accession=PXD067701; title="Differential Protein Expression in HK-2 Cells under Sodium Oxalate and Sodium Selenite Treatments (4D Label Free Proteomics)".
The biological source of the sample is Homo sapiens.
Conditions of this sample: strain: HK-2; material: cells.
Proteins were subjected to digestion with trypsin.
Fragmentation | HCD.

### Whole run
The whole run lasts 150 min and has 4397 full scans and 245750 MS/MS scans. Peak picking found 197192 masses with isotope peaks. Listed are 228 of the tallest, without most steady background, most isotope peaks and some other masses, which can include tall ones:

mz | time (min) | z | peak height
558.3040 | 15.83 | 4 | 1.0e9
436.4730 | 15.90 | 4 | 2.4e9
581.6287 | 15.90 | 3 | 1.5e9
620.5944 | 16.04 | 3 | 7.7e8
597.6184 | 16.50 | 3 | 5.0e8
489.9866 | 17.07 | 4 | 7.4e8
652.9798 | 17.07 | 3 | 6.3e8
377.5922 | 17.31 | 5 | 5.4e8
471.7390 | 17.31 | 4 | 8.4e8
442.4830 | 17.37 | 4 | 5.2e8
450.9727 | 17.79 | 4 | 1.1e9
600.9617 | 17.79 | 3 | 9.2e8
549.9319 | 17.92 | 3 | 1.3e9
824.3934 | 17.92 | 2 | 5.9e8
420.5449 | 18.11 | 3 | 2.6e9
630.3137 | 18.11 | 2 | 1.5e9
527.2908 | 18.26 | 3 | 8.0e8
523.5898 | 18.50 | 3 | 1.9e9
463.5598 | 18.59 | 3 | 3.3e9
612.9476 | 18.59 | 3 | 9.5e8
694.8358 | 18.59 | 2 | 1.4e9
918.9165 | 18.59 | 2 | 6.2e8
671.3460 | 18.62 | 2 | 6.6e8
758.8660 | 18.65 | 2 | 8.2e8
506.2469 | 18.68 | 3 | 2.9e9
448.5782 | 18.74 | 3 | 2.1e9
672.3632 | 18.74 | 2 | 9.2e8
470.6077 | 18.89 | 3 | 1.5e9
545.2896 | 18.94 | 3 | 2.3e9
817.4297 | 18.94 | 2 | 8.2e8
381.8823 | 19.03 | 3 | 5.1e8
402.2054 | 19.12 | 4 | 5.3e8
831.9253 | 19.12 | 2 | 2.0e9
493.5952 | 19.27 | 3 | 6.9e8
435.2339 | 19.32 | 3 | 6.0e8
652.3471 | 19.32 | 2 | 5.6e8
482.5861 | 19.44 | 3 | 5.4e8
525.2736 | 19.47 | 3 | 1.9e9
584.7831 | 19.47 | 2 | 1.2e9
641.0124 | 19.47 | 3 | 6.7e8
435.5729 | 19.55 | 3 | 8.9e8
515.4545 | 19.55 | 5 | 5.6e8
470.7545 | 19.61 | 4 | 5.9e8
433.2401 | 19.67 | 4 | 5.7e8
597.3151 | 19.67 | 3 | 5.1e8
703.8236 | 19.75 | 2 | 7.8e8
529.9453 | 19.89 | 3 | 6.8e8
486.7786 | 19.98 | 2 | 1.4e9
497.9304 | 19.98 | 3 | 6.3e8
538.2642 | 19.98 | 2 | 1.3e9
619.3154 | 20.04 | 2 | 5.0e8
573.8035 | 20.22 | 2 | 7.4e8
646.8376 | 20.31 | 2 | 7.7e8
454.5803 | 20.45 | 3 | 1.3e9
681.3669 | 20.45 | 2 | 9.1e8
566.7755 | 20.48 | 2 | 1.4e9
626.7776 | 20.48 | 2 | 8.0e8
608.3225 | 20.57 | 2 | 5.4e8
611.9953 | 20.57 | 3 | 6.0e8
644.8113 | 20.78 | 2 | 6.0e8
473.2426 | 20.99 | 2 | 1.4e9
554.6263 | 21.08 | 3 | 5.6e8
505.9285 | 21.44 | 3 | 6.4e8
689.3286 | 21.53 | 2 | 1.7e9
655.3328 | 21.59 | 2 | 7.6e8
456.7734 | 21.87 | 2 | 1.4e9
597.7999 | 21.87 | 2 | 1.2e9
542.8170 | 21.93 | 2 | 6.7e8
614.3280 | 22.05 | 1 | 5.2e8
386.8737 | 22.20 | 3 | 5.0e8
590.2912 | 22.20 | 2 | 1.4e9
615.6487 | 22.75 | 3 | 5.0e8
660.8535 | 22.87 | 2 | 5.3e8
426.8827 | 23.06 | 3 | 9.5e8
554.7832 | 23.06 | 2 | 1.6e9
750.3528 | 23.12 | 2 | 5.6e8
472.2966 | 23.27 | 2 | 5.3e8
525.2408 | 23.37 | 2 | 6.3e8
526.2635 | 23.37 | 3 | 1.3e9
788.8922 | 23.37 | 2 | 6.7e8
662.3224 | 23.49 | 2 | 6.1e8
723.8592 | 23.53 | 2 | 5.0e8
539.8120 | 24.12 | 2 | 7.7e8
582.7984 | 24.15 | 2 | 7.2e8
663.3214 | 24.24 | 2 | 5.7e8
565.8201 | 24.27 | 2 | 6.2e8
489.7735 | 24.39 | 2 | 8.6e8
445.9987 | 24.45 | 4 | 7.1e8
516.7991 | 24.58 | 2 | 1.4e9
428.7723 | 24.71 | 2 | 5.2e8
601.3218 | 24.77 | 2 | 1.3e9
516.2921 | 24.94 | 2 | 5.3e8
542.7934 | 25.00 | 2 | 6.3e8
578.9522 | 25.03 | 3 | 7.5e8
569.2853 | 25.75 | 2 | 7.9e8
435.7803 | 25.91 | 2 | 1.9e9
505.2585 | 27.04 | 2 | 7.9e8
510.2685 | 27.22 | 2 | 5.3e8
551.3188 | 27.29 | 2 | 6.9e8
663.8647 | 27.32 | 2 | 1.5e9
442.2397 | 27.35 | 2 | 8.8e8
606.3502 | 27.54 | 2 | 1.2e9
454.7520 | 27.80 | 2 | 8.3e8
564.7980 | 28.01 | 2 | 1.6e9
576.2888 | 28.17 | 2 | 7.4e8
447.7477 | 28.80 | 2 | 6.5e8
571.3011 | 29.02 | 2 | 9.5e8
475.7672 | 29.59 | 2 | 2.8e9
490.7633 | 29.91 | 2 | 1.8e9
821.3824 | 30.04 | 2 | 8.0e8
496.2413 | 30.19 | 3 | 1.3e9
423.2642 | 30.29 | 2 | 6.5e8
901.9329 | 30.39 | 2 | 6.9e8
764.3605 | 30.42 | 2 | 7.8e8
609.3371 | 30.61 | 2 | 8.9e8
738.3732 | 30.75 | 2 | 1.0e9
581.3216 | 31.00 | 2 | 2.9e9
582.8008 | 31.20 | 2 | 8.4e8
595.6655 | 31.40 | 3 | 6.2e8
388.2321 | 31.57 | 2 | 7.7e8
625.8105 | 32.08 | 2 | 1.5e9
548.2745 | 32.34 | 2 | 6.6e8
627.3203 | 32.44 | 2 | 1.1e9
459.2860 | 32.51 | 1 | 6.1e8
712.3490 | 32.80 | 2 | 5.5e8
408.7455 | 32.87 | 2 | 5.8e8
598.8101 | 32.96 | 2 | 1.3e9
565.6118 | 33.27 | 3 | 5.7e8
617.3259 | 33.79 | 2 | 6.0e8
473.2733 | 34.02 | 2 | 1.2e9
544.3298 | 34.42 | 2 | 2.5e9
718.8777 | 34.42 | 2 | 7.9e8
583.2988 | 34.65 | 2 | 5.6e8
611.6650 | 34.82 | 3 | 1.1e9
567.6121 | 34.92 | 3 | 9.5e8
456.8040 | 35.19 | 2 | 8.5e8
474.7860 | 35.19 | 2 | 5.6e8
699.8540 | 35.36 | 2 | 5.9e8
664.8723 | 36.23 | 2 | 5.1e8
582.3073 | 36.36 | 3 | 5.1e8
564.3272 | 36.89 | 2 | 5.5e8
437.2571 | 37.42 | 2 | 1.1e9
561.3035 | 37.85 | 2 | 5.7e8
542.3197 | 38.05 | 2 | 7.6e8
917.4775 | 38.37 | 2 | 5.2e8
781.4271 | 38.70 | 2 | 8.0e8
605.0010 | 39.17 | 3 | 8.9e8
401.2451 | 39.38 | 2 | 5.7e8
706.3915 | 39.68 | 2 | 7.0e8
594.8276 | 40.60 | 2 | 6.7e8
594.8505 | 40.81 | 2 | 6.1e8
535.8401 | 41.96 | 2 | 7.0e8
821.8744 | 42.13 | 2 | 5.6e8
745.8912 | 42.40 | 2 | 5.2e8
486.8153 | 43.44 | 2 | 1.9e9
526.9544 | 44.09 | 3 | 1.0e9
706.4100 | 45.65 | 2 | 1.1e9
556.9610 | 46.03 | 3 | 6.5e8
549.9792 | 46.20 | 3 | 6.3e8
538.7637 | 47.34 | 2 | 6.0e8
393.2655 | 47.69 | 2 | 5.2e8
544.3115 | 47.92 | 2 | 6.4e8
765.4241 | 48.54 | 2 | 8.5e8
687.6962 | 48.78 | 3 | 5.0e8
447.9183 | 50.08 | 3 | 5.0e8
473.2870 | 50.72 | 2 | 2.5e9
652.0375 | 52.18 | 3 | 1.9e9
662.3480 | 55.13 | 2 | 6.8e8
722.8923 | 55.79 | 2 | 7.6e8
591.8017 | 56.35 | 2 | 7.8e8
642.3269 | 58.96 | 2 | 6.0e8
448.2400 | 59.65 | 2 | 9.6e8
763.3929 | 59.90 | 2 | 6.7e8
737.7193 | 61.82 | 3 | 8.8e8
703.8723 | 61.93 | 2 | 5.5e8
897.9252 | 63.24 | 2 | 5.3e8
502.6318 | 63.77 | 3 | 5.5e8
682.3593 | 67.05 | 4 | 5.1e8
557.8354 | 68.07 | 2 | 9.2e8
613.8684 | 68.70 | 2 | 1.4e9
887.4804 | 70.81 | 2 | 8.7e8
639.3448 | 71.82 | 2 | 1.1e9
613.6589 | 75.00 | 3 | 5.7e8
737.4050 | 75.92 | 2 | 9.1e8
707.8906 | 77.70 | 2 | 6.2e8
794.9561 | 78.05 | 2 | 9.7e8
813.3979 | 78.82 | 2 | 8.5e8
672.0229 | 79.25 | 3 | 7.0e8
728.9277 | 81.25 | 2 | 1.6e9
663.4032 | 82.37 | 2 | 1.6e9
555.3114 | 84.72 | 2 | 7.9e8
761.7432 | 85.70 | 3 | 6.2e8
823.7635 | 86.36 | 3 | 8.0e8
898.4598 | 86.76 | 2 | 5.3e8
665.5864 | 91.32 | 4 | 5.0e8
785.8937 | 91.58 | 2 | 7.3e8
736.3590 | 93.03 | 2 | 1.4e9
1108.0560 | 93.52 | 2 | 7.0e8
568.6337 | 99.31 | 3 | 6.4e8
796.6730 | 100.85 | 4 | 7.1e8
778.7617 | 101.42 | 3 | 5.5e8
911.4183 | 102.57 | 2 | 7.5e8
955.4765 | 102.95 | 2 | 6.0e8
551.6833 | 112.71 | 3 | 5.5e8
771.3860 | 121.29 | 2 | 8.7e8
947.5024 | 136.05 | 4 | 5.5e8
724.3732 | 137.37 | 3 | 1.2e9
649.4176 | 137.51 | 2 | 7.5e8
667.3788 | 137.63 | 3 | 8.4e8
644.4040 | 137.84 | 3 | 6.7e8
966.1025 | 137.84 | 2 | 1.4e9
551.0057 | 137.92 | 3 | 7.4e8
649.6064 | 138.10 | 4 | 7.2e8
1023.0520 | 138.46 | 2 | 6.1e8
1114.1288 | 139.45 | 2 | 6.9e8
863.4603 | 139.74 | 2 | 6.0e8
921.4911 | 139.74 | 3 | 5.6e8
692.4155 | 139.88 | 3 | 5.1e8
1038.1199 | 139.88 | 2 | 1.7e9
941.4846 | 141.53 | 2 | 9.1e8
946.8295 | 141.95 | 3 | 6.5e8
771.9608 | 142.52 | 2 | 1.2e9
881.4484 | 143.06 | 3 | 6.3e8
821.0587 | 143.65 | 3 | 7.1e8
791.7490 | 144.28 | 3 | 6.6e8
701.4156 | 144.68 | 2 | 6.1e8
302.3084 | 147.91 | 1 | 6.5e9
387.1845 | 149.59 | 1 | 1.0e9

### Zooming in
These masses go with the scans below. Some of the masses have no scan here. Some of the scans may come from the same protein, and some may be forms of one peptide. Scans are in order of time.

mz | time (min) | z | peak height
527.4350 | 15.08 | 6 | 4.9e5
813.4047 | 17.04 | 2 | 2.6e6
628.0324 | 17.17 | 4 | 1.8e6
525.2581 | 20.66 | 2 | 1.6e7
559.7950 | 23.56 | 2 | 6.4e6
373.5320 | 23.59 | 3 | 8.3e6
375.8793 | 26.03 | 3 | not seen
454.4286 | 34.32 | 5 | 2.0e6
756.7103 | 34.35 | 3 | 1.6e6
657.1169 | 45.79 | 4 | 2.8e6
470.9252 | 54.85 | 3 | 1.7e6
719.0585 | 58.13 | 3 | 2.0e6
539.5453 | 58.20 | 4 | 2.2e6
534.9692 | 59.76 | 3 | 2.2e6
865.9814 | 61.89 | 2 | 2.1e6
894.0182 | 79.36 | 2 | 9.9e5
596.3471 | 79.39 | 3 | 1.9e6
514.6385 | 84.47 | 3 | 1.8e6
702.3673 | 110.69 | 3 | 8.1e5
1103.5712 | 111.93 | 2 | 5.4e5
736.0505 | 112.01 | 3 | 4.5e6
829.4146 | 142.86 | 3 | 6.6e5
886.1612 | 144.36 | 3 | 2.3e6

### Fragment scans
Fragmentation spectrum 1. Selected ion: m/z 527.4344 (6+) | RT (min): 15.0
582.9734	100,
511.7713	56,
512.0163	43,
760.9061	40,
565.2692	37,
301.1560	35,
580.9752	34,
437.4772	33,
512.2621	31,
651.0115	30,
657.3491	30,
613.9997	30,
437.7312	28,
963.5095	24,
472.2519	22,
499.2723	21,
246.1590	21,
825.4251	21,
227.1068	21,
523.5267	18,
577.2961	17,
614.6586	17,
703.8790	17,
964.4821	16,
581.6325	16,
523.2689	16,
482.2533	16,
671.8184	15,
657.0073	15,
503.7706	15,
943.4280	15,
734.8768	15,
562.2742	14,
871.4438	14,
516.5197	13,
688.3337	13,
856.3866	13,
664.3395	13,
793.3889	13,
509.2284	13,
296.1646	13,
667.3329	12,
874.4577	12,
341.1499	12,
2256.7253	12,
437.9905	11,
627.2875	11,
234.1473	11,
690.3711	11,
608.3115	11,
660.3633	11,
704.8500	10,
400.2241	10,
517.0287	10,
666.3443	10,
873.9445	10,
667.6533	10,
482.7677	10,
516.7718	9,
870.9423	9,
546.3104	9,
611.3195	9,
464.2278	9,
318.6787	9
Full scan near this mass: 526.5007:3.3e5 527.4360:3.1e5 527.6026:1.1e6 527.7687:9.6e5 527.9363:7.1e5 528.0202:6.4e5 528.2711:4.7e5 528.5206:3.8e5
Possible identities:
  SNVVSPTKNEDNGAPENSVEKPHEKPEAR - 90%
From: La-related protein 4 (LARP4, Q71RC2)
Fragment assignments: {"246.1590": "y2", "472.2519": "y4", "963.5095": "y8", "482.2533": "y8^2", "546.3104": "y9^2", "660.3633": "y11^2", "703.8790": "y12^2", "760.9061": "y13^2", "825.4251": "y14^2", "873.9445": "y15^2", "582.9734": "y15^3", "301.1560": "b3", "400.2241": "b4", "671.8184": "b13^2", "667.3329": "b7-H2O", "341.1499": "int. PEN"}

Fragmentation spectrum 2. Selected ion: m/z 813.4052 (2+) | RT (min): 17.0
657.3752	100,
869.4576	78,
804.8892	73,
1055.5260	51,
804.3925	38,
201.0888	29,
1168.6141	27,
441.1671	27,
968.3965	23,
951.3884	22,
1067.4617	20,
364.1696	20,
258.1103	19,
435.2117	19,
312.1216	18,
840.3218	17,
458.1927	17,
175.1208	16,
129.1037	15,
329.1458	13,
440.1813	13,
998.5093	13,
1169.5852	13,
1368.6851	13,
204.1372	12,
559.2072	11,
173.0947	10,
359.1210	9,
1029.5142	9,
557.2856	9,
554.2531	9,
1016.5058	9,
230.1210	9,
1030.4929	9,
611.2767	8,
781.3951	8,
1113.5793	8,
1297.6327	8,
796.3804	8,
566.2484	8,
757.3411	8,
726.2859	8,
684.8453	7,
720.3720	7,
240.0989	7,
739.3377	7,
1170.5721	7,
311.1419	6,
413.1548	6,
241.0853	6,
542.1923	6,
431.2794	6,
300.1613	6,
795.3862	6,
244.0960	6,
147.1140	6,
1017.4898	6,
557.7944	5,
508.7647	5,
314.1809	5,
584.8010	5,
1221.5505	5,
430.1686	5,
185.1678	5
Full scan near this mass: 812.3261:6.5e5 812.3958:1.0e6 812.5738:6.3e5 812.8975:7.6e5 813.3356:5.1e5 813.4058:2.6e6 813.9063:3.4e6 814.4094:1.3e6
Possible identities:
  QEAELGEPDPEQKR - 99%
From: Myosin phosphatase Rho-interacting protein (MPRIP, Q6WCQ1)
Fragment assignments: {"175.1208": "y1", "431.2794": "y3", "657.3752": "y5", "869.4576": "y7", "998.5093": "y8", "1055.5260": "y9", "1168.6141": "y10", "584.8010": "y10^2", "1297.6327": "y11", "1368.6851": "y12", "684.8453": "y12^2", "258.1103": "b2", "329.1458": "b3", "458.1927": "b4", "757.3411": "b7", "240.0989": "b2-H2O", "241.0853": "b2-NH3", "311.1419": "b3-H2O", "312.1216": "b3-NH3", "440.1813": "b4-H2O", "441.1671": "b4-NH3", "554.2531": "b5-NH3", "611.2767": "b6-NH3", "739.3377": "b7-H2O", "804.3925": "p-H2O^2", "804.8892": "p-NH3^2", "173.0947": "int. EA-CO", "201.0888": "int. EA"}

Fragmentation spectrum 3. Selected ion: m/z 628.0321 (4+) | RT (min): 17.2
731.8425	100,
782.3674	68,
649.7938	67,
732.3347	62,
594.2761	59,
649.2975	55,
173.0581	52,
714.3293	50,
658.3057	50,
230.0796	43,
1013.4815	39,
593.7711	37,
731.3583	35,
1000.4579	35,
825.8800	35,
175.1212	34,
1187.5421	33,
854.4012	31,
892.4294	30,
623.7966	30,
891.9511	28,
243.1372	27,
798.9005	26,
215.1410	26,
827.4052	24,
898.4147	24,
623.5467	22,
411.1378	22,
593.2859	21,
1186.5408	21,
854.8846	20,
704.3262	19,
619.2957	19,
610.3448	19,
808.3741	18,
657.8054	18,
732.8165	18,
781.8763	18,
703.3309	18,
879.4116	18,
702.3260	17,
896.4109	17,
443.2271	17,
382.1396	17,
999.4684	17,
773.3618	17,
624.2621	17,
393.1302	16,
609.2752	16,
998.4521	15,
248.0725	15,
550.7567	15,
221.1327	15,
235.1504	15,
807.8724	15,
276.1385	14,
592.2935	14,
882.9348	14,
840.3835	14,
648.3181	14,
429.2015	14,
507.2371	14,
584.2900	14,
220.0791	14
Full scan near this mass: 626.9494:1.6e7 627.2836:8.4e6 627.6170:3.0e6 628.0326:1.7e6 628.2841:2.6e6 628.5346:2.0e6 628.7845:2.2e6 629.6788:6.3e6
Possible identities:
  C[Carbamidomethyl]SYVGC[Carbamidomethyl]GESQVDHSTIHSQETK - 60%
From: Ubiquitin carboxyl-terminal hydrolase 33 (USP33, Q8TEY7), if the peptide is right
Fragment assignments: {"592.2935": "y5", "584.2900": "y10^2", "798.9005": "y14^2", "1000.4579": "y18^2", "248.0725": "b2", "411.1378": "b3", "1013.4815": "y9-NH3", "854.4012": "y15-H2O^2", "854.8846": "y15-NH3^2", "882.9348": "y16-H2O^2", "393.1302": "b3-H2O", "220.0791": "a2"}

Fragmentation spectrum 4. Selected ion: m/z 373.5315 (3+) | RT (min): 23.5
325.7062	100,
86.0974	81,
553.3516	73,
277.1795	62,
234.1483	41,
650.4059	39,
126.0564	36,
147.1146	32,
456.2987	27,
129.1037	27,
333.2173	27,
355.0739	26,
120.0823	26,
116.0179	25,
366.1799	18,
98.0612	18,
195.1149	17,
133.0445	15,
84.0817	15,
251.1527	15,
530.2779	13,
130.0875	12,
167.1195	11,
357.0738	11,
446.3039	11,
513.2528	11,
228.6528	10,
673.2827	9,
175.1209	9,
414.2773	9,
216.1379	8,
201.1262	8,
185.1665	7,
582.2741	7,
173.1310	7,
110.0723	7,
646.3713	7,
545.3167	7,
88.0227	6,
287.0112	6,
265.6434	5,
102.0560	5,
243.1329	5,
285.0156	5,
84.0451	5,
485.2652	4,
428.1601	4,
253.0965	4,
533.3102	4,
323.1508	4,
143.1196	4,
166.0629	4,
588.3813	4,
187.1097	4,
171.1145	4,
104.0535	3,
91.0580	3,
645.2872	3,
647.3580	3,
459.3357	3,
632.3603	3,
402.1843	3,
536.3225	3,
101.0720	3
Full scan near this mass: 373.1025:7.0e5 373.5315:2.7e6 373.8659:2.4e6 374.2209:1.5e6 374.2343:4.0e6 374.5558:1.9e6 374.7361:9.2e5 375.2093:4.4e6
Possible identities:
  IHDFC[Carbamidomethyl]LVSK - 99%
From: Kunitz-type protease inhibitor 2 (SPINT2, O43291)
Fragment assignments: {"147.1146": "y1", "234.1483": "y2", "333.2173": "y3", "446.3039": "y4", "251.1527": "b2", "366.1799": "b3", "513.2528": "b4", "673.2827": "b5", "129.1037": "y1-H2O", "130.0875": "y1-NH3", "216.1379": "y2-H2O", "645.2872": "a5", "84.0817": "imm(K-NH3)", "86.0974": "imm(L/I)", "110.0723": "imm(H)", "120.0823": "imm(F)", "133.0445": "imm(C(cam))"}

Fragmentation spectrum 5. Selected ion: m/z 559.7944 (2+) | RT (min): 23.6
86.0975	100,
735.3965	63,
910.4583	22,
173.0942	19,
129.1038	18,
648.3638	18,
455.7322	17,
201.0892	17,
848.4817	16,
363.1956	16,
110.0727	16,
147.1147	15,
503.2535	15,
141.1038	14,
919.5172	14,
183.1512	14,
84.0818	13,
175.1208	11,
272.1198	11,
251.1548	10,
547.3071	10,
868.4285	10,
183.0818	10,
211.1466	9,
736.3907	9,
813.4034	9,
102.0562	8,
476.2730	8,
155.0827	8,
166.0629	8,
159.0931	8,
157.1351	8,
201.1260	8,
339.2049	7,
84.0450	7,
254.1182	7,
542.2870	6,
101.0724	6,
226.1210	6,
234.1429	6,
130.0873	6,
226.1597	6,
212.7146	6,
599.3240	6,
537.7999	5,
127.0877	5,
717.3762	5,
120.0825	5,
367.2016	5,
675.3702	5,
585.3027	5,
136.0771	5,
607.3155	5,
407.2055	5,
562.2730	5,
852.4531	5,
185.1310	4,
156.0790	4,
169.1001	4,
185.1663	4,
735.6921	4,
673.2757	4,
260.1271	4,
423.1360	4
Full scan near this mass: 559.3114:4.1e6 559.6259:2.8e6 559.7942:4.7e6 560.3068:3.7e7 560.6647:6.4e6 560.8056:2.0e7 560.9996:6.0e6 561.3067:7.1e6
The same neutral mass as scan 4, at another charge and at about the same time. The peaks in common include scan 4's b2, b5, y1 and y2.
Possible identities:
  IHDFC[Carbamidomethyl]LVSK - 75%
From: Kunitz-type protease inhibitor 2 (SPINT2, O43291), if the peptide is right
Fragment assignments: {"147.1147": "y1", "234.1429": "y2", "868.4285": "y7", "503.2535": "y8^2", "251.1548": "b2", "673.2757": "b5", "129.1038": "y1-H2O", "130.0873": "y1-NH3", "735.3965": "y6-H2O", "736.3907": "y6-NH3", "423.1360": "int. DFC[Carbamidomethyl]", "84.0818": "imm(K-NH3)", "86.0975": "imm(L/I)", "110.0727": "imm(H)", "120.0825": "imm(F)"}

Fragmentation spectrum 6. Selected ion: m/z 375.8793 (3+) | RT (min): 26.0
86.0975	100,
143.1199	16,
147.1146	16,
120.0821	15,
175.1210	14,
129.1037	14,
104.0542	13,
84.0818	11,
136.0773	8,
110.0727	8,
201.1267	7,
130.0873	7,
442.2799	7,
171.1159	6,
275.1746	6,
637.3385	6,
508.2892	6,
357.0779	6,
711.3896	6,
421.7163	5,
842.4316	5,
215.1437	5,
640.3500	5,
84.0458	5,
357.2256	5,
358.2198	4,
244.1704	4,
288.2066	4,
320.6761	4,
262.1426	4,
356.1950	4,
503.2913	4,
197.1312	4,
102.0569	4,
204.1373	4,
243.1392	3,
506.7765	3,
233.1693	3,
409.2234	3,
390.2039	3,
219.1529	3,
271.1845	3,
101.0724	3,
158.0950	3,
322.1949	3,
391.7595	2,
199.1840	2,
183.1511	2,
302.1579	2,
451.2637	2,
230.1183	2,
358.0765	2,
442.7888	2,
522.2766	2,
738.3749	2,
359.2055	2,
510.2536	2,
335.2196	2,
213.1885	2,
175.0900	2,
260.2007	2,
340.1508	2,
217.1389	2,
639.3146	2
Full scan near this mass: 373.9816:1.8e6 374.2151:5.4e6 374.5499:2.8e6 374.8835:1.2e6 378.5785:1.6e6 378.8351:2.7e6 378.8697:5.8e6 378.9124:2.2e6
Possible identities:
  IGIMAHIDAGK - 99%
From: Ribosome-releasing factor 2, mitochondrial (GFM2, Q969S9)
Fragment assignments: {"147.1146": "y1", "204.1373": "y2", "275.1746": "y3", "390.2039": "y4", "503.2913": "y5", "640.3500": "y6", "320.6761": "y6^2", "711.3896": "y7", "356.1950": "y7^2", "842.4316": "y8", "421.7163": "y8^2", "506.7765": "y10^2", "171.1159": "b2", "129.1037": "y1-H2O", "130.0873": "y1-NH3", "243.1392": "y5-H2O^2", "143.1199": "a2", "302.1579": "int. GIM", "340.1508": "int. MAH", "84.0818": "imm(K-NH3)", "86.0975": "imm(L/I)", "104.0542": "imm(M)", "110.0727": "imm(H)"}

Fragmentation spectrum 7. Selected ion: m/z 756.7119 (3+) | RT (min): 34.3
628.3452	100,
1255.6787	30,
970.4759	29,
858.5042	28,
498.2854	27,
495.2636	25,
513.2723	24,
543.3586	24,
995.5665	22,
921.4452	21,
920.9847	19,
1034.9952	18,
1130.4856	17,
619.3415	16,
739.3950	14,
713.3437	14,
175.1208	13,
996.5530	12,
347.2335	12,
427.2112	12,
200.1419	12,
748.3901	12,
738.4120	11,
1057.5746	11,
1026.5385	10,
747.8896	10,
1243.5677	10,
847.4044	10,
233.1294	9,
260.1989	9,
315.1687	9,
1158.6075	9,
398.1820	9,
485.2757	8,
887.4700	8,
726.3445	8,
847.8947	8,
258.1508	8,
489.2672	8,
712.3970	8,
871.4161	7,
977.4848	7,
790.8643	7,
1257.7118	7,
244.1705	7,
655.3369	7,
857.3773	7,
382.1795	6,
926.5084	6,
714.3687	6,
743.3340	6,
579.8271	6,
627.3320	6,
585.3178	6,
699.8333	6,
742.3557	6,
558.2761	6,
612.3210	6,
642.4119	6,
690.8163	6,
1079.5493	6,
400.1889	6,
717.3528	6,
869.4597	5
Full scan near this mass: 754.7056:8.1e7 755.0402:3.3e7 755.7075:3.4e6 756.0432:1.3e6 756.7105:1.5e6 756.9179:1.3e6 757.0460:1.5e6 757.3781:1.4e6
Possible identities:
  AKDIFIEAHLC[Carbamidomethyl]LNNSDHDR - 90%
From: Large ribosomal subunit protein mL45 (MRPL45, Q9BRJ2)
Fragment assignments: {"175.1208": "y1", "427.2112": "y3", "857.3773": "y7", "1130.4856": "y9", "1243.5677": "y10", "690.8163": "y11^2", "726.3445": "y12^2", "790.8643": "y13^2", "847.4044": "y14^2", "977.4848": "y16^2", "1034.9952": "y17^2", "200.1419": "b2", "315.1687": "b3", "513.2723": "b9^2", "921.4452": "b16^2"}

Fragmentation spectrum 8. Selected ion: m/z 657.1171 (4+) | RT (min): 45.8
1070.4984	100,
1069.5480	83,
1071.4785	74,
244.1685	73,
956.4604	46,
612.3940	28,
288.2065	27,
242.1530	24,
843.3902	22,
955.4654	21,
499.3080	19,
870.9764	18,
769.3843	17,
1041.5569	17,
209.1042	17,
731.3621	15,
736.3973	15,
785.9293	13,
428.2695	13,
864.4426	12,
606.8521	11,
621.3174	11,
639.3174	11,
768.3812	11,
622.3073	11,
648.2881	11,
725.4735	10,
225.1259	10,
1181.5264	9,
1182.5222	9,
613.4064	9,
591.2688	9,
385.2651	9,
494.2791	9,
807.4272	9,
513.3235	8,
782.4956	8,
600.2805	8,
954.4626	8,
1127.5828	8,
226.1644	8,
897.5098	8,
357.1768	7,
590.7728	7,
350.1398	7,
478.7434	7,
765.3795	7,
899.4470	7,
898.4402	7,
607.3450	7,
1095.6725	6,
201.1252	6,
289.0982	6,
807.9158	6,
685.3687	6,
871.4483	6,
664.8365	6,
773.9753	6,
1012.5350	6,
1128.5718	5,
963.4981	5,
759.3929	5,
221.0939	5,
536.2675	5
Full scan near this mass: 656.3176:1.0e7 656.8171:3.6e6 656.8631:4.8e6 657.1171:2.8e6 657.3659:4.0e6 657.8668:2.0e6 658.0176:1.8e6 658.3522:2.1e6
Possible identities:
  LSYAEVC[Carbamidomethyl]QKPPKEPSSVLVQPLR - 90%
From: La-related protein 4 (LARP4, Q71RC2)
Fragment assignments: {"288.2065": "y2", "385.2651": "y3", "513.3235": "y4", "612.3940": "y5", "725.4735": "y6", "1095.6725": "y10", "773.9753": "y14^2", "201.1252": "b2"}

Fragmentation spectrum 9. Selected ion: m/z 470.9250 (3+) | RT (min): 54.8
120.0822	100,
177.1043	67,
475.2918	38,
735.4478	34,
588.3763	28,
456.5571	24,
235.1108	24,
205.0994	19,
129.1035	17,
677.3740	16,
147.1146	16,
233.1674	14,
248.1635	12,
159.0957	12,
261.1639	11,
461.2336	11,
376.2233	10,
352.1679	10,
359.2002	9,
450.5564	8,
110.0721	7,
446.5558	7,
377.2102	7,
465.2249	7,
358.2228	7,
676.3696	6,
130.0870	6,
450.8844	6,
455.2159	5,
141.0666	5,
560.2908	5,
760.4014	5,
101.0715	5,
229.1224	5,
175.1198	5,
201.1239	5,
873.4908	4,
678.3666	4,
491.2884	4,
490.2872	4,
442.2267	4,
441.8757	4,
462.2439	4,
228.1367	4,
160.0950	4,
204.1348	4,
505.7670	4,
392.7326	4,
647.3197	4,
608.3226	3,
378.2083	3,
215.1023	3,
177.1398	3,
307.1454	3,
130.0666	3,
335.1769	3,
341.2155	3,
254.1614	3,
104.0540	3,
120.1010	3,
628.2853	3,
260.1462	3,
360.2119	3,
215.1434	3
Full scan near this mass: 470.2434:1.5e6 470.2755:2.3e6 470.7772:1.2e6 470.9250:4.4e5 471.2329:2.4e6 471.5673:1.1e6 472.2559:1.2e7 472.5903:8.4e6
Possible identities:
  ADLTHLLSPQMGK - 90%
From: Exportin-4 (XPO4, Q9C0E2)
Fragment assignments: {"147.1146": "y1", "204.1348": "y2", "335.1769": "y3", "560.2908": "y5", "647.3197": "y6", "760.4014": "y7", "873.4908": "y8", "505.7670": "y9^2", "129.1035": "y1-H2O", "130.0870": "y1-NH3", "101.0715": "imm(Q)", "104.0540": "imm(M)", "110.0721": "imm(H)"}
Further peaks fit a co-eluting peptide: GFFLVQTK (2+, m/z 470.27): b2 205.0994, y2 248.1635, b3 352.1679, y3 376.2233, y4 475.2918, y5 588.3763, y6 735.4478

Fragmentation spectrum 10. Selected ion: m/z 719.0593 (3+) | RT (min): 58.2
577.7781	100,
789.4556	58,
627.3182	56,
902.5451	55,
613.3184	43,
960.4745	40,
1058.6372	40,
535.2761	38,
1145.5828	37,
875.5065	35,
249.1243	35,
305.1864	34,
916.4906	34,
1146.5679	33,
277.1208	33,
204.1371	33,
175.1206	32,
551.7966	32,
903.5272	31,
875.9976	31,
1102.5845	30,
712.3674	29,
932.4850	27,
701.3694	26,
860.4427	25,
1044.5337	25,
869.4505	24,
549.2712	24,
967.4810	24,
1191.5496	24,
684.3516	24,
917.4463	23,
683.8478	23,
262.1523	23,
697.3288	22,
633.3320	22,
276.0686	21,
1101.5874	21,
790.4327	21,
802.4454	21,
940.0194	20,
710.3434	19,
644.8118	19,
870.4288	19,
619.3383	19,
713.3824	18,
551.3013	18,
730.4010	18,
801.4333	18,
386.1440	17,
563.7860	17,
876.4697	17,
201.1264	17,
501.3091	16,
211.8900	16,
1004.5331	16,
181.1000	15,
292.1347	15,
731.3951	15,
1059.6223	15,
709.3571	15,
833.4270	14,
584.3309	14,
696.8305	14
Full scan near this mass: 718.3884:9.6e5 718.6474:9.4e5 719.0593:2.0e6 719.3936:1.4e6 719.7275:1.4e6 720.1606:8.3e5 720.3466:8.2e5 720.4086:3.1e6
Possible identities:
  FEEPRPGFHGVLGINSITGK - 99%
From: Anoctamin-10 (ANO10, Q9NW15)
Fragment assignments: {"204.1371": "y2", "305.1864": "y3", "619.3383": "y6", "789.4556": "y8", "902.5451": "y9", "501.3091": "y10^2", "1058.6372": "y11", "875.5065": "y17^2", "940.0194": "y18^2", "1004.5331": "y19^2", "277.1208": "b2", "960.4745": "b8", "549.2712": "b9^2", "577.7781": "b10^2", "627.3182": "b11^2", "683.8478": "b12^2", "712.3674": "b13^2", "869.4505": "b16^2", "201.1264": "y4-NH3^2", "860.4427": "b16-H2O^2", "249.1243": "a2", "713.3824": "p-NH3^3", "684.3516": "b12^2 isotope"}

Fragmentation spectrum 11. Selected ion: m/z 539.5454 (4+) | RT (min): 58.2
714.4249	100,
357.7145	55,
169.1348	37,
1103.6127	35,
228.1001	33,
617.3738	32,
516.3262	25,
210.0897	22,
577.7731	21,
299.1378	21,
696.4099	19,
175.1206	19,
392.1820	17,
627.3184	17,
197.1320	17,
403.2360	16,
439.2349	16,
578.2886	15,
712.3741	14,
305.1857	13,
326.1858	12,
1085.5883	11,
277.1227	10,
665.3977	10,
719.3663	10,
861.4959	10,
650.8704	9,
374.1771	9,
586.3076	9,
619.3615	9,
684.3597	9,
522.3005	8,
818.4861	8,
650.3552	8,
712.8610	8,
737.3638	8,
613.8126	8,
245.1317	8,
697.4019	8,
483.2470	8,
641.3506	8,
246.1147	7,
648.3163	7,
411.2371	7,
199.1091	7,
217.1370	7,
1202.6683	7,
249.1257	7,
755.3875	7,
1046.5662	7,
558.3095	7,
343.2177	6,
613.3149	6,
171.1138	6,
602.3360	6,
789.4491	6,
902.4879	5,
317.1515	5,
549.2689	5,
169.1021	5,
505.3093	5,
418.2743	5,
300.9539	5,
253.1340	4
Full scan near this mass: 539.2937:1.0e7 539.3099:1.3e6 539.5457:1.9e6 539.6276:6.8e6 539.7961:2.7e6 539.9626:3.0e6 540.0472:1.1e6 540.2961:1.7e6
Same neutral mass as scan 10, in a different charge state and at about the same time. Recurring here: that scan's b2, b9^2, b10^2, b11^2, b13^2, y3 and y8.
Possible identities:
  FEEPRPGFHGVLGINSITGK - 90%
From: Anoctamin-10 (ANO10, Q9NW15)
Fragment assignments: {"305.1857": "y3", "418.2743": "y4", "505.3093": "y5", "789.4491": "y8", "277.1227": "b2", "549.2689": "b9^2", "577.7731": "b10^2", "627.3184": "b11^2", "712.3741": "b13^2", "714.4249": "y7-H2O", "357.7145": "y7-H2O^2", "249.1257": "a2"}
Further peaks fit a co-eluting peptide: GSTAPVGGGAFPTIVER (3+, m/z 539.29): y1 175.1206, b4 317.1515, y3 403.2360, y5 617.3738, y7 861.4959, y12 1202.6683

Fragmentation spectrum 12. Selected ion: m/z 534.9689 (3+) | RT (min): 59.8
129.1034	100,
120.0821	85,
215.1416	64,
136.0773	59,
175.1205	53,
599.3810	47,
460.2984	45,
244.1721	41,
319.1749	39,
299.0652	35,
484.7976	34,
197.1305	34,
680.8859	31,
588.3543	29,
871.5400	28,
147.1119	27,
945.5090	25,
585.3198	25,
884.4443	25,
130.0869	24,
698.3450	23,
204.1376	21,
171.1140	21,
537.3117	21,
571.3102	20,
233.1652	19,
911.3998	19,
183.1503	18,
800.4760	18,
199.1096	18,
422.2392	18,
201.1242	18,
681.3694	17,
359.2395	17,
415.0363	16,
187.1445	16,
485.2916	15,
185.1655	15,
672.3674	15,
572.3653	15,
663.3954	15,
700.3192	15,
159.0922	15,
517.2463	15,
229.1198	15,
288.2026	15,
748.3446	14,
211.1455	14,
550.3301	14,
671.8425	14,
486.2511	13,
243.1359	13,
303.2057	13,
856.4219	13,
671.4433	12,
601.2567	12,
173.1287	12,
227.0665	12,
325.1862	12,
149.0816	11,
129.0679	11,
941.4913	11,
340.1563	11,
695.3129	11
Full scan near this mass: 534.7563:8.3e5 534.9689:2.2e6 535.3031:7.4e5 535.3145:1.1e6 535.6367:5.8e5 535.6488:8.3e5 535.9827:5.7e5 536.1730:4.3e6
Possible identities:
  EISSLKDELQTALR - 99%
From: Myosin phosphatase Rho-interacting protein (MPRIP, Q6WCQ1)
Fragment assignments: {"175.1205": "y1", "288.2026": "y2", "359.2395": "y3", "460.2984": "y4", "588.3543": "y5", "945.5090": "y8", "537.3117": "y9^2", "680.8859": "y12^2", "243.1359": "b2", "571.3102": "y5-NH3", "585.3198": "y10-NH3^2", "672.3674": "y12-NH3^2", "884.4443": "b8-H2O", "215.1416": "a2"}

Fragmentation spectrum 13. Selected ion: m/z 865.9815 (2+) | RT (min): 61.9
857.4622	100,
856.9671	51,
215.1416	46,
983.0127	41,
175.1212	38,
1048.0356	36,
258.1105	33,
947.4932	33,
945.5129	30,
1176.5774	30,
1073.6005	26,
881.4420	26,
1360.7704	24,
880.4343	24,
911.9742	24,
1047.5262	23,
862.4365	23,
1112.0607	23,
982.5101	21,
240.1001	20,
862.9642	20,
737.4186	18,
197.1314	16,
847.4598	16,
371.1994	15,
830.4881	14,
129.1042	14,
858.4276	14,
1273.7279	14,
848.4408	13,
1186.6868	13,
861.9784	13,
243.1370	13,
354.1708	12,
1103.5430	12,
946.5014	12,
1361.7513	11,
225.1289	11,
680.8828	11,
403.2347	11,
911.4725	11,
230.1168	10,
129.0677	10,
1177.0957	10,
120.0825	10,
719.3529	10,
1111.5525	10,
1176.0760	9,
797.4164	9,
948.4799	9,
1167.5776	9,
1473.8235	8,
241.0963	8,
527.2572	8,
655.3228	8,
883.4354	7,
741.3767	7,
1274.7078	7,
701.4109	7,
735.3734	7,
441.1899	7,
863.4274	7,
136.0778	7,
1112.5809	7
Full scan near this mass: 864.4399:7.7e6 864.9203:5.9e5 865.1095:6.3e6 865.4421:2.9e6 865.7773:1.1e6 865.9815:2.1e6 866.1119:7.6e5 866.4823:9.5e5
Against scan 12, the neutral mass is about 128.06 Da heavier. Shared peaks include that scan's y1, y8 and y12^2. Shifted by that mass: that scan's b2 to 371.1994 (b3 here).
Possible identities:
  QEISSLKDELQTALR - 99%
From: Myosin phosphatase Rho-interacting protein (MPRIP, Q6WCQ1)
Fragment assignments: {"175.1212": "y1", "830.4881": "y7", "945.5129": "y8", "1073.6005": "y9", "1186.6868": "y10", "1273.7279": "y11", "1360.7704": "y12", "680.8828": "y12^2", "1473.8235": "y13", "737.4186": "y13^2", "258.1105": "b2", "371.1994": "b3", "240.1001": "b2-H2O", "354.1708": "b3-NH3", "441.1899": "b4-NH3", "527.2572": "b5-H2O", "230.1168": "a2", "856.9671": "p-H2O^2", "857.4622": "p-NH3^2"}

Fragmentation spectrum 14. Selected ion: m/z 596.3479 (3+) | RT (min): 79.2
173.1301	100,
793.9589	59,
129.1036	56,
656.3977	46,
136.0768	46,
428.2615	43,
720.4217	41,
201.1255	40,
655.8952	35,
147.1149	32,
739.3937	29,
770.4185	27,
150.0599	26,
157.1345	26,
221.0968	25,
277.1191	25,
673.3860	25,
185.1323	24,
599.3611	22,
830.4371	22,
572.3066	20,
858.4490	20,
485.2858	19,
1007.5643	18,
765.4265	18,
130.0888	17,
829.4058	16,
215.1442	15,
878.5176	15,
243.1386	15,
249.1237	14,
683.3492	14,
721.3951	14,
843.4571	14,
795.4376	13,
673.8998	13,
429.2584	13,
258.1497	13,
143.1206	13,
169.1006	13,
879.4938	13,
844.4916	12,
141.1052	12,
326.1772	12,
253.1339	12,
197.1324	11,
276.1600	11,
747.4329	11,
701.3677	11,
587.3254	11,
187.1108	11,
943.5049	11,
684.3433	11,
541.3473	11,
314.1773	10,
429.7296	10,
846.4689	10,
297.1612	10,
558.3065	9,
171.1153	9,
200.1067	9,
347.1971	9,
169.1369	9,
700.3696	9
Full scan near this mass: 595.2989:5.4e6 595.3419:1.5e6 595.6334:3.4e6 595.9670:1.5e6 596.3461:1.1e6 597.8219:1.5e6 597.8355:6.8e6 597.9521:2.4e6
Possible identities:
  SLFEIVVRPTGQLAEK - 99%
From: Zinc finger CCCH domain-containing protein 4 (ZC3H4, Q9UPT8)
Fragment assignments: {"147.1149": "y1", "276.1600": "y2", "347.1971": "y3", "843.4571": "y8", "599.3611": "y11^2", "655.8952": "y12^2", "720.4217": "y13^2", "793.9589": "y14^2", "201.1255": "b2", "129.1036": "y1-H2O", "130.0888": "y1-NH3", "258.1497": "y2-H2O", "314.1773": "y6-H2O^2", "572.3066": "b5-H2O", "747.4329": "b14-H2O^2", "173.1301": "a2", "656.3977": "y12^2 isotope"}

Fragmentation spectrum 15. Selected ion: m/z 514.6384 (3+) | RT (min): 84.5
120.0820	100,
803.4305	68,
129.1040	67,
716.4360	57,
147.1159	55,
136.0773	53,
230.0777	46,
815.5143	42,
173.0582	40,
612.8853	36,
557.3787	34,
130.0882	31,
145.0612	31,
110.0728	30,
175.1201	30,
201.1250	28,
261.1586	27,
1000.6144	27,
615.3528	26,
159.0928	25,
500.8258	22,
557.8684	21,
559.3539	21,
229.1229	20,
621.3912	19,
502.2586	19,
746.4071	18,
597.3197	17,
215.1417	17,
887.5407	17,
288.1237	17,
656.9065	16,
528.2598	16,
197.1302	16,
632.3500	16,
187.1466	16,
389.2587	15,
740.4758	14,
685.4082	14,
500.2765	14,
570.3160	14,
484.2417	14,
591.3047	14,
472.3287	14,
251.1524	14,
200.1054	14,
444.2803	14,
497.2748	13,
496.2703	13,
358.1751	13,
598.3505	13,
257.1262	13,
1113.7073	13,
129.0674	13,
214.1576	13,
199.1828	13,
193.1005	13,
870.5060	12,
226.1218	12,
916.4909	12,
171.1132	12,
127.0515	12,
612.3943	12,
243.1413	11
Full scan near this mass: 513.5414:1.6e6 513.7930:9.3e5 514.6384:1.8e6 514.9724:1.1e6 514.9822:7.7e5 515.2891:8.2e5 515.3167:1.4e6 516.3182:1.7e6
Possible identities:
  DGGAQLLFRPLLNK - 99%
From: Anoctamin-10 (ANO10, Q9NW15)
Fragment assignments: {"261.1586": "y2", "740.4758": "y6", "887.5407": "y7", "444.2803": "y7^2", "1000.6144": "y8", "500.8258": "y8^2", "1113.7073": "y9", "621.3912": "y10^2", "656.9065": "y11^2", "685.4082": "y12^2", "173.0582": "b2", "230.0777": "b3", "129.1040": "y1-H2O", "130.0882": "y1-NH3", "870.5060": "y7-NH3", "612.8853": "y10-NH3^2", "145.0612": "a2", "257.1262": "int. GAQ", "120.0820": "imm(F)"}

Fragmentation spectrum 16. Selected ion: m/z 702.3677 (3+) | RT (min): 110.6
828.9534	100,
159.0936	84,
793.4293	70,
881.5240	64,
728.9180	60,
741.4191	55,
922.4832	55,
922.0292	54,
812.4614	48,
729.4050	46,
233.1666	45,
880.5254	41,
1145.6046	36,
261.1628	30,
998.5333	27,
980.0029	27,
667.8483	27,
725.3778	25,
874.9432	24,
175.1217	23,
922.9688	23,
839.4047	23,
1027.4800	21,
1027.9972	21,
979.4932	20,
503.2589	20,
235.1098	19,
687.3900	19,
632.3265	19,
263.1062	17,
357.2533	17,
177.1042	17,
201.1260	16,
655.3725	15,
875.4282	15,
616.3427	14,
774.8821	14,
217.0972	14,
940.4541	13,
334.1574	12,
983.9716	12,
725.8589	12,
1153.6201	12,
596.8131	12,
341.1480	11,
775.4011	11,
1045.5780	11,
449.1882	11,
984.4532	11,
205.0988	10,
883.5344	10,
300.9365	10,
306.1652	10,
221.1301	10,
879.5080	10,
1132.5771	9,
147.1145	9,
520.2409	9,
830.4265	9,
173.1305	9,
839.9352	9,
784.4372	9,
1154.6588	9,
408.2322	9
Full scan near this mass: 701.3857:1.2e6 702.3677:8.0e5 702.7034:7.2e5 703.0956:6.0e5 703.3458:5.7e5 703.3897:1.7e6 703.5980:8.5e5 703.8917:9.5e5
Possible identities:
  FDWAEFRPIQQALAQER - 99%
From: Myosin phosphatase Rho-interacting protein (MPRIP, Q6WCQ1)
Fragment assignments: {"175.1217": "y1", "503.2589": "y4", "616.3427": "y5", "687.3900": "y6", "408.2322": "y7^2", "1153.6201": "y10", "655.3725": "y11^2", "728.9180": "y12^2", "793.4293": "y13^2", "828.9534": "y14^2", "979.4932": "y16^2", "263.1062": "b2", "449.1882": "b3", "784.4372": "y13-H2O^2", "235.1098": "a2", "159.0936": "imm(W)", "980.0029": "y16^2 isotope"}

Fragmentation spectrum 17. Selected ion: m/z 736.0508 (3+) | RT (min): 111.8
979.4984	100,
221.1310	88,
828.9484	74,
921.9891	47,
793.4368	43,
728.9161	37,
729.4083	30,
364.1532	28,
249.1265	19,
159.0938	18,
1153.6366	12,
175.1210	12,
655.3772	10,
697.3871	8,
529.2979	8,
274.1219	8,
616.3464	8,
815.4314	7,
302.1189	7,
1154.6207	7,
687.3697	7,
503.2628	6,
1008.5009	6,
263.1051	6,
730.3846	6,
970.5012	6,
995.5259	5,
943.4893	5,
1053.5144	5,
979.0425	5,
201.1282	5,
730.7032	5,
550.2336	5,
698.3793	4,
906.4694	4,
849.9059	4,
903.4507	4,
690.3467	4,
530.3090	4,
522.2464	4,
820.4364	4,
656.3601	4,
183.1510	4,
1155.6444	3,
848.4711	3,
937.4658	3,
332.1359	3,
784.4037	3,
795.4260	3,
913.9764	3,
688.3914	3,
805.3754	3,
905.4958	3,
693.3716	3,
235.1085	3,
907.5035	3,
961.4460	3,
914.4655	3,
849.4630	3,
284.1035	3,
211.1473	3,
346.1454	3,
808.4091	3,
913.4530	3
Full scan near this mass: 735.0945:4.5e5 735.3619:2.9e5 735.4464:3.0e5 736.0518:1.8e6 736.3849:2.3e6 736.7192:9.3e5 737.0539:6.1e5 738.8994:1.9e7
Compared with scan 16, this peptide measures about 101.05 Da heavier. Shared peaks include that scan's y4, y5, y10, y11^2, y12^2, y13^2, y14^2 and y16^2. Moved by the same mass: scan 16's b2 to 364.1532 (b3 here), b3 to 550.2336 (b4 here).
Possible identities:
  TFDWAEFRPIQQALAQER - 99%
From: Myosin phosphatase Rho-interacting protein (MPRIP, Q6WCQ1)
Fragment assignments: {"175.1210": "y1", "503.2628": "y4", "616.3464": "y5", "687.3697": "y6", "815.4314": "y7", "943.4893": "y8", "1153.6366": "y10", "655.3772": "y11^2", "728.9161": "y12^2", "793.4368": "y13^2", "828.9484": "y14^2", "921.9891": "y15^2", "979.4984": "y16^2", "249.1265": "b2", "364.1532": "b3", "550.2336": "b4", "820.4364": "y14-NH3^2", "970.5012": "y16-H2O^2", "346.1454": "b3-H2O", "221.1310": "a2", "183.1510": "int. PI-CO", "211.1473": "int. PI", "235.1085": "int. FD-CO", "263.1051": "int. FD", "159.0938": "imm(W)"}

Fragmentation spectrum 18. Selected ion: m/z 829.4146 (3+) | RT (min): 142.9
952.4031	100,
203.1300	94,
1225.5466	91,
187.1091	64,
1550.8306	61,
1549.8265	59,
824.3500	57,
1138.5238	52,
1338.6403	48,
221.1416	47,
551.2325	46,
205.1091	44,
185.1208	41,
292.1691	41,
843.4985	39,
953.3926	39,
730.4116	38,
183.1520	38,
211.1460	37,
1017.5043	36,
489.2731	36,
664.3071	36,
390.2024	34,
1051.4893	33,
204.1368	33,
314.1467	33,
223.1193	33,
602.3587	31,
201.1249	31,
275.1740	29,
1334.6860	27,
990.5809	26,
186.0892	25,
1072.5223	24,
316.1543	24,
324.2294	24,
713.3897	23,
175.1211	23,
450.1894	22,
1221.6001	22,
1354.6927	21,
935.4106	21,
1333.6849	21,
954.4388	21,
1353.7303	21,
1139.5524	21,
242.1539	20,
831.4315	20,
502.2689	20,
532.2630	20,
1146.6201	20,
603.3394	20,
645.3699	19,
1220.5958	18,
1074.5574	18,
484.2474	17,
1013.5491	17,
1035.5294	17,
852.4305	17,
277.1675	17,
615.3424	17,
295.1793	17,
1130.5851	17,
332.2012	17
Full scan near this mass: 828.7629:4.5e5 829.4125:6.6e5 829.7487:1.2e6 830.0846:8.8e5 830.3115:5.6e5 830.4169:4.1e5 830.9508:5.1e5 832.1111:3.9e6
Possible identities:
  SVISDIFDGTIISSVQC[Carbamidomethyl]LTC[Carbamidomethyl]DR - 90%
From: Ubiquitin carboxyl-terminal hydrolase 33 (USP33, Q8TEY7)
Fragment assignments: {"175.1211": "y1", "450.1894": "y3", "551.2325": "y4", "664.3071": "y5", "824.3500": "y6", "952.4031": "y7", "1051.4893": "y8", "1138.5238": "y9", "1225.5466": "y10", "1338.6403": "y11", "187.1091": "b2", "615.3424": "b6", "1035.5294": "b10", "484.2474": "b5-H2O", "1017.5043": "b10-H2O", "1130.5851": "b11-H2O", "316.1543": "int. ISD"}

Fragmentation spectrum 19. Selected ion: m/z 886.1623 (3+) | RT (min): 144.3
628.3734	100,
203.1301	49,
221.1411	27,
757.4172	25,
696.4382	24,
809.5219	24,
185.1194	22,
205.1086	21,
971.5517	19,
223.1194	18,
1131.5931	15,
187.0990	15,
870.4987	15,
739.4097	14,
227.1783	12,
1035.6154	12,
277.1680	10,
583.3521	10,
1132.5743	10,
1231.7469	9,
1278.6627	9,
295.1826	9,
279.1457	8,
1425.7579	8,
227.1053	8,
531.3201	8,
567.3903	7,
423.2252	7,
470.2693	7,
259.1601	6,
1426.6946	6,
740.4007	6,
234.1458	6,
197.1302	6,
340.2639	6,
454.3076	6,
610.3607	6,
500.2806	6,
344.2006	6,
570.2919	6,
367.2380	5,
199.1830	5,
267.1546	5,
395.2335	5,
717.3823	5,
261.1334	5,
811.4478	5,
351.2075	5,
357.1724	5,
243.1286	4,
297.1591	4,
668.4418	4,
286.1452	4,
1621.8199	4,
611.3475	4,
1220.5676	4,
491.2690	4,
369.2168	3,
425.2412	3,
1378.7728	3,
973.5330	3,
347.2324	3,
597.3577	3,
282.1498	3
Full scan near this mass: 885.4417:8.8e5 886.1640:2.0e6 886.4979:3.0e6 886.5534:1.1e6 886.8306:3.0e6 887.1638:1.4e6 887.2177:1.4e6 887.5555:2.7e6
Possible identities:
  LLLAGVEIPEPVFFC[Carbamidomethyl]TIEPPSLSK - 99%
From: Ribosome-releasing factor 2, mitochondrial (GFM2, Q969S9)
Fragment assignments: {"234.1458": "y2", "347.2324": "y3", "531.3201": "y5", "628.3734": "y6", "757.4172": "y7", "870.4987": "y8", "971.5517": "y9", "1131.5931": "y10", "1278.6627": "y11", "1621.8199": "y14", "227.1783": "b2", "340.2639": "b3", "567.3903": "b6", "696.4382": "b7", "809.5219": "b8", "1035.6154": "b10", "1231.7469": "b12", "610.3607": "y6-H2O", "611.3475": "y6-NH3", "739.4097": "y7-H2O", "740.4007": "y7-NH3", "199.1830": "a2", "668.4418": "a7", "197.1302": "int. PV", "227.1053": "int. PE", "282.1498": "int. PPS", "286.1452": "int. GVE", "344.2006": "int. PVF", "395.2335": "int. PPSL", "423.2252": "int. PEPV", "491.2690": "int. PVFF"}

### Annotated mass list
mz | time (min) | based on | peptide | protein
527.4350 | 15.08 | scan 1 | SNVVSPTKNEDNGAPENSVEKPHEKPEAR | LARP4
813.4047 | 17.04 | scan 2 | QEAELGEPDPEQKR | MPRIP
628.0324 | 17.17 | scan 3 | C[Carbamidomethyl]SYVGC[Carbamidomethyl]GESQVDHSTIHSQETK (uncertain) | USP33, if the peptide is right
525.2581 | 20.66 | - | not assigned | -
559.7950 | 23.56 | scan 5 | IHDFC[Carbamidomethyl]LVSK (uncertain) | SPINT2, if the peptide is right
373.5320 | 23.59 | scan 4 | IHDFC[Carbamidomethyl]LVSK | SPINT2
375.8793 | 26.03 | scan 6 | IGIMAHIDAGK | GFM2
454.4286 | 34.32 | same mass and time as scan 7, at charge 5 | AKDIFIEAHLC[Carbamidomethyl]LNNSDHDR | MRPL45
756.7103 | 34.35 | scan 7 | AKDIFIEAHLC[Carbamidomethyl]LNNSDHDR | MRPL45
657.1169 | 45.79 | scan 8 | LSYAEVC[Carbamidomethyl]QKPPKEPSSVLVQPLR | LARP4
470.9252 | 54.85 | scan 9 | ADLTHLLSPQMGK | XPO4
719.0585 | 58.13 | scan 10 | FEEPRPGFHGVLGINSITGK | ANO10
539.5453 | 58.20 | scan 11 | FEEPRPGFHGVLGINSITGK | ANO10
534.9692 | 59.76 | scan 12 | EISSLKDELQTALR | MPRIP
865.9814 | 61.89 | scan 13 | QEISSLKDELQTALR | MPRIP
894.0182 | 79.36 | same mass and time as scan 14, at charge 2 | SLFEIVVRPTGQLAEK | ZC3H4
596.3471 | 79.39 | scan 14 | SLFEIVVRPTGQLAEK | ZC3H4
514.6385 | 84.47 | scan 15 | DGGAQLLFRPLLNK | ANO10
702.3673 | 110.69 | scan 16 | FDWAEFRPIQQALAQER | MPRIP
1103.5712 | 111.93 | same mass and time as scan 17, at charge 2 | TFDWAEFRPIQQALAQER | MPRIP
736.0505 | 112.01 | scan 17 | TFDWAEFRPIQQALAQER | MPRIP
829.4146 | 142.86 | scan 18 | SVISDIFDGTIISSVQC[Carbamidomethyl]LTC[Carbamidomethyl]DR | USP33
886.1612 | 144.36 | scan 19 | LLLAGVEIPEPVFFC[Carbamidomethyl]TIEPPSLSK | GFM2

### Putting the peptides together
- Scans 1 and 8: 2 peptides of La-related protein 4 (LARP4, Q71RC2). These scans cover residues 617-639 and 643-671 of its 724 residues.
- Scans 2, 12, 13, 16 and 17: 5 peptides of Myosin phosphatase Rho-interacting protein (MPRIP, Q6WCQ1). These scans cover residues 515-528, 542-559 and 918-932 of its 1025 residues.
- Scans 6 and 19: 2 peptides of Ribosome-releasing factor 2, mitochondrial (GFM2, Q969S9). These scans cover residues 73-83 and 478-501 of its 779 residues.
- Scans 10, 11 and 15: 2 peptides of Anoctamin-10 (ANO10, Q9NW15). These scans cover residues 45-58 and 281-300 of its 660 residues.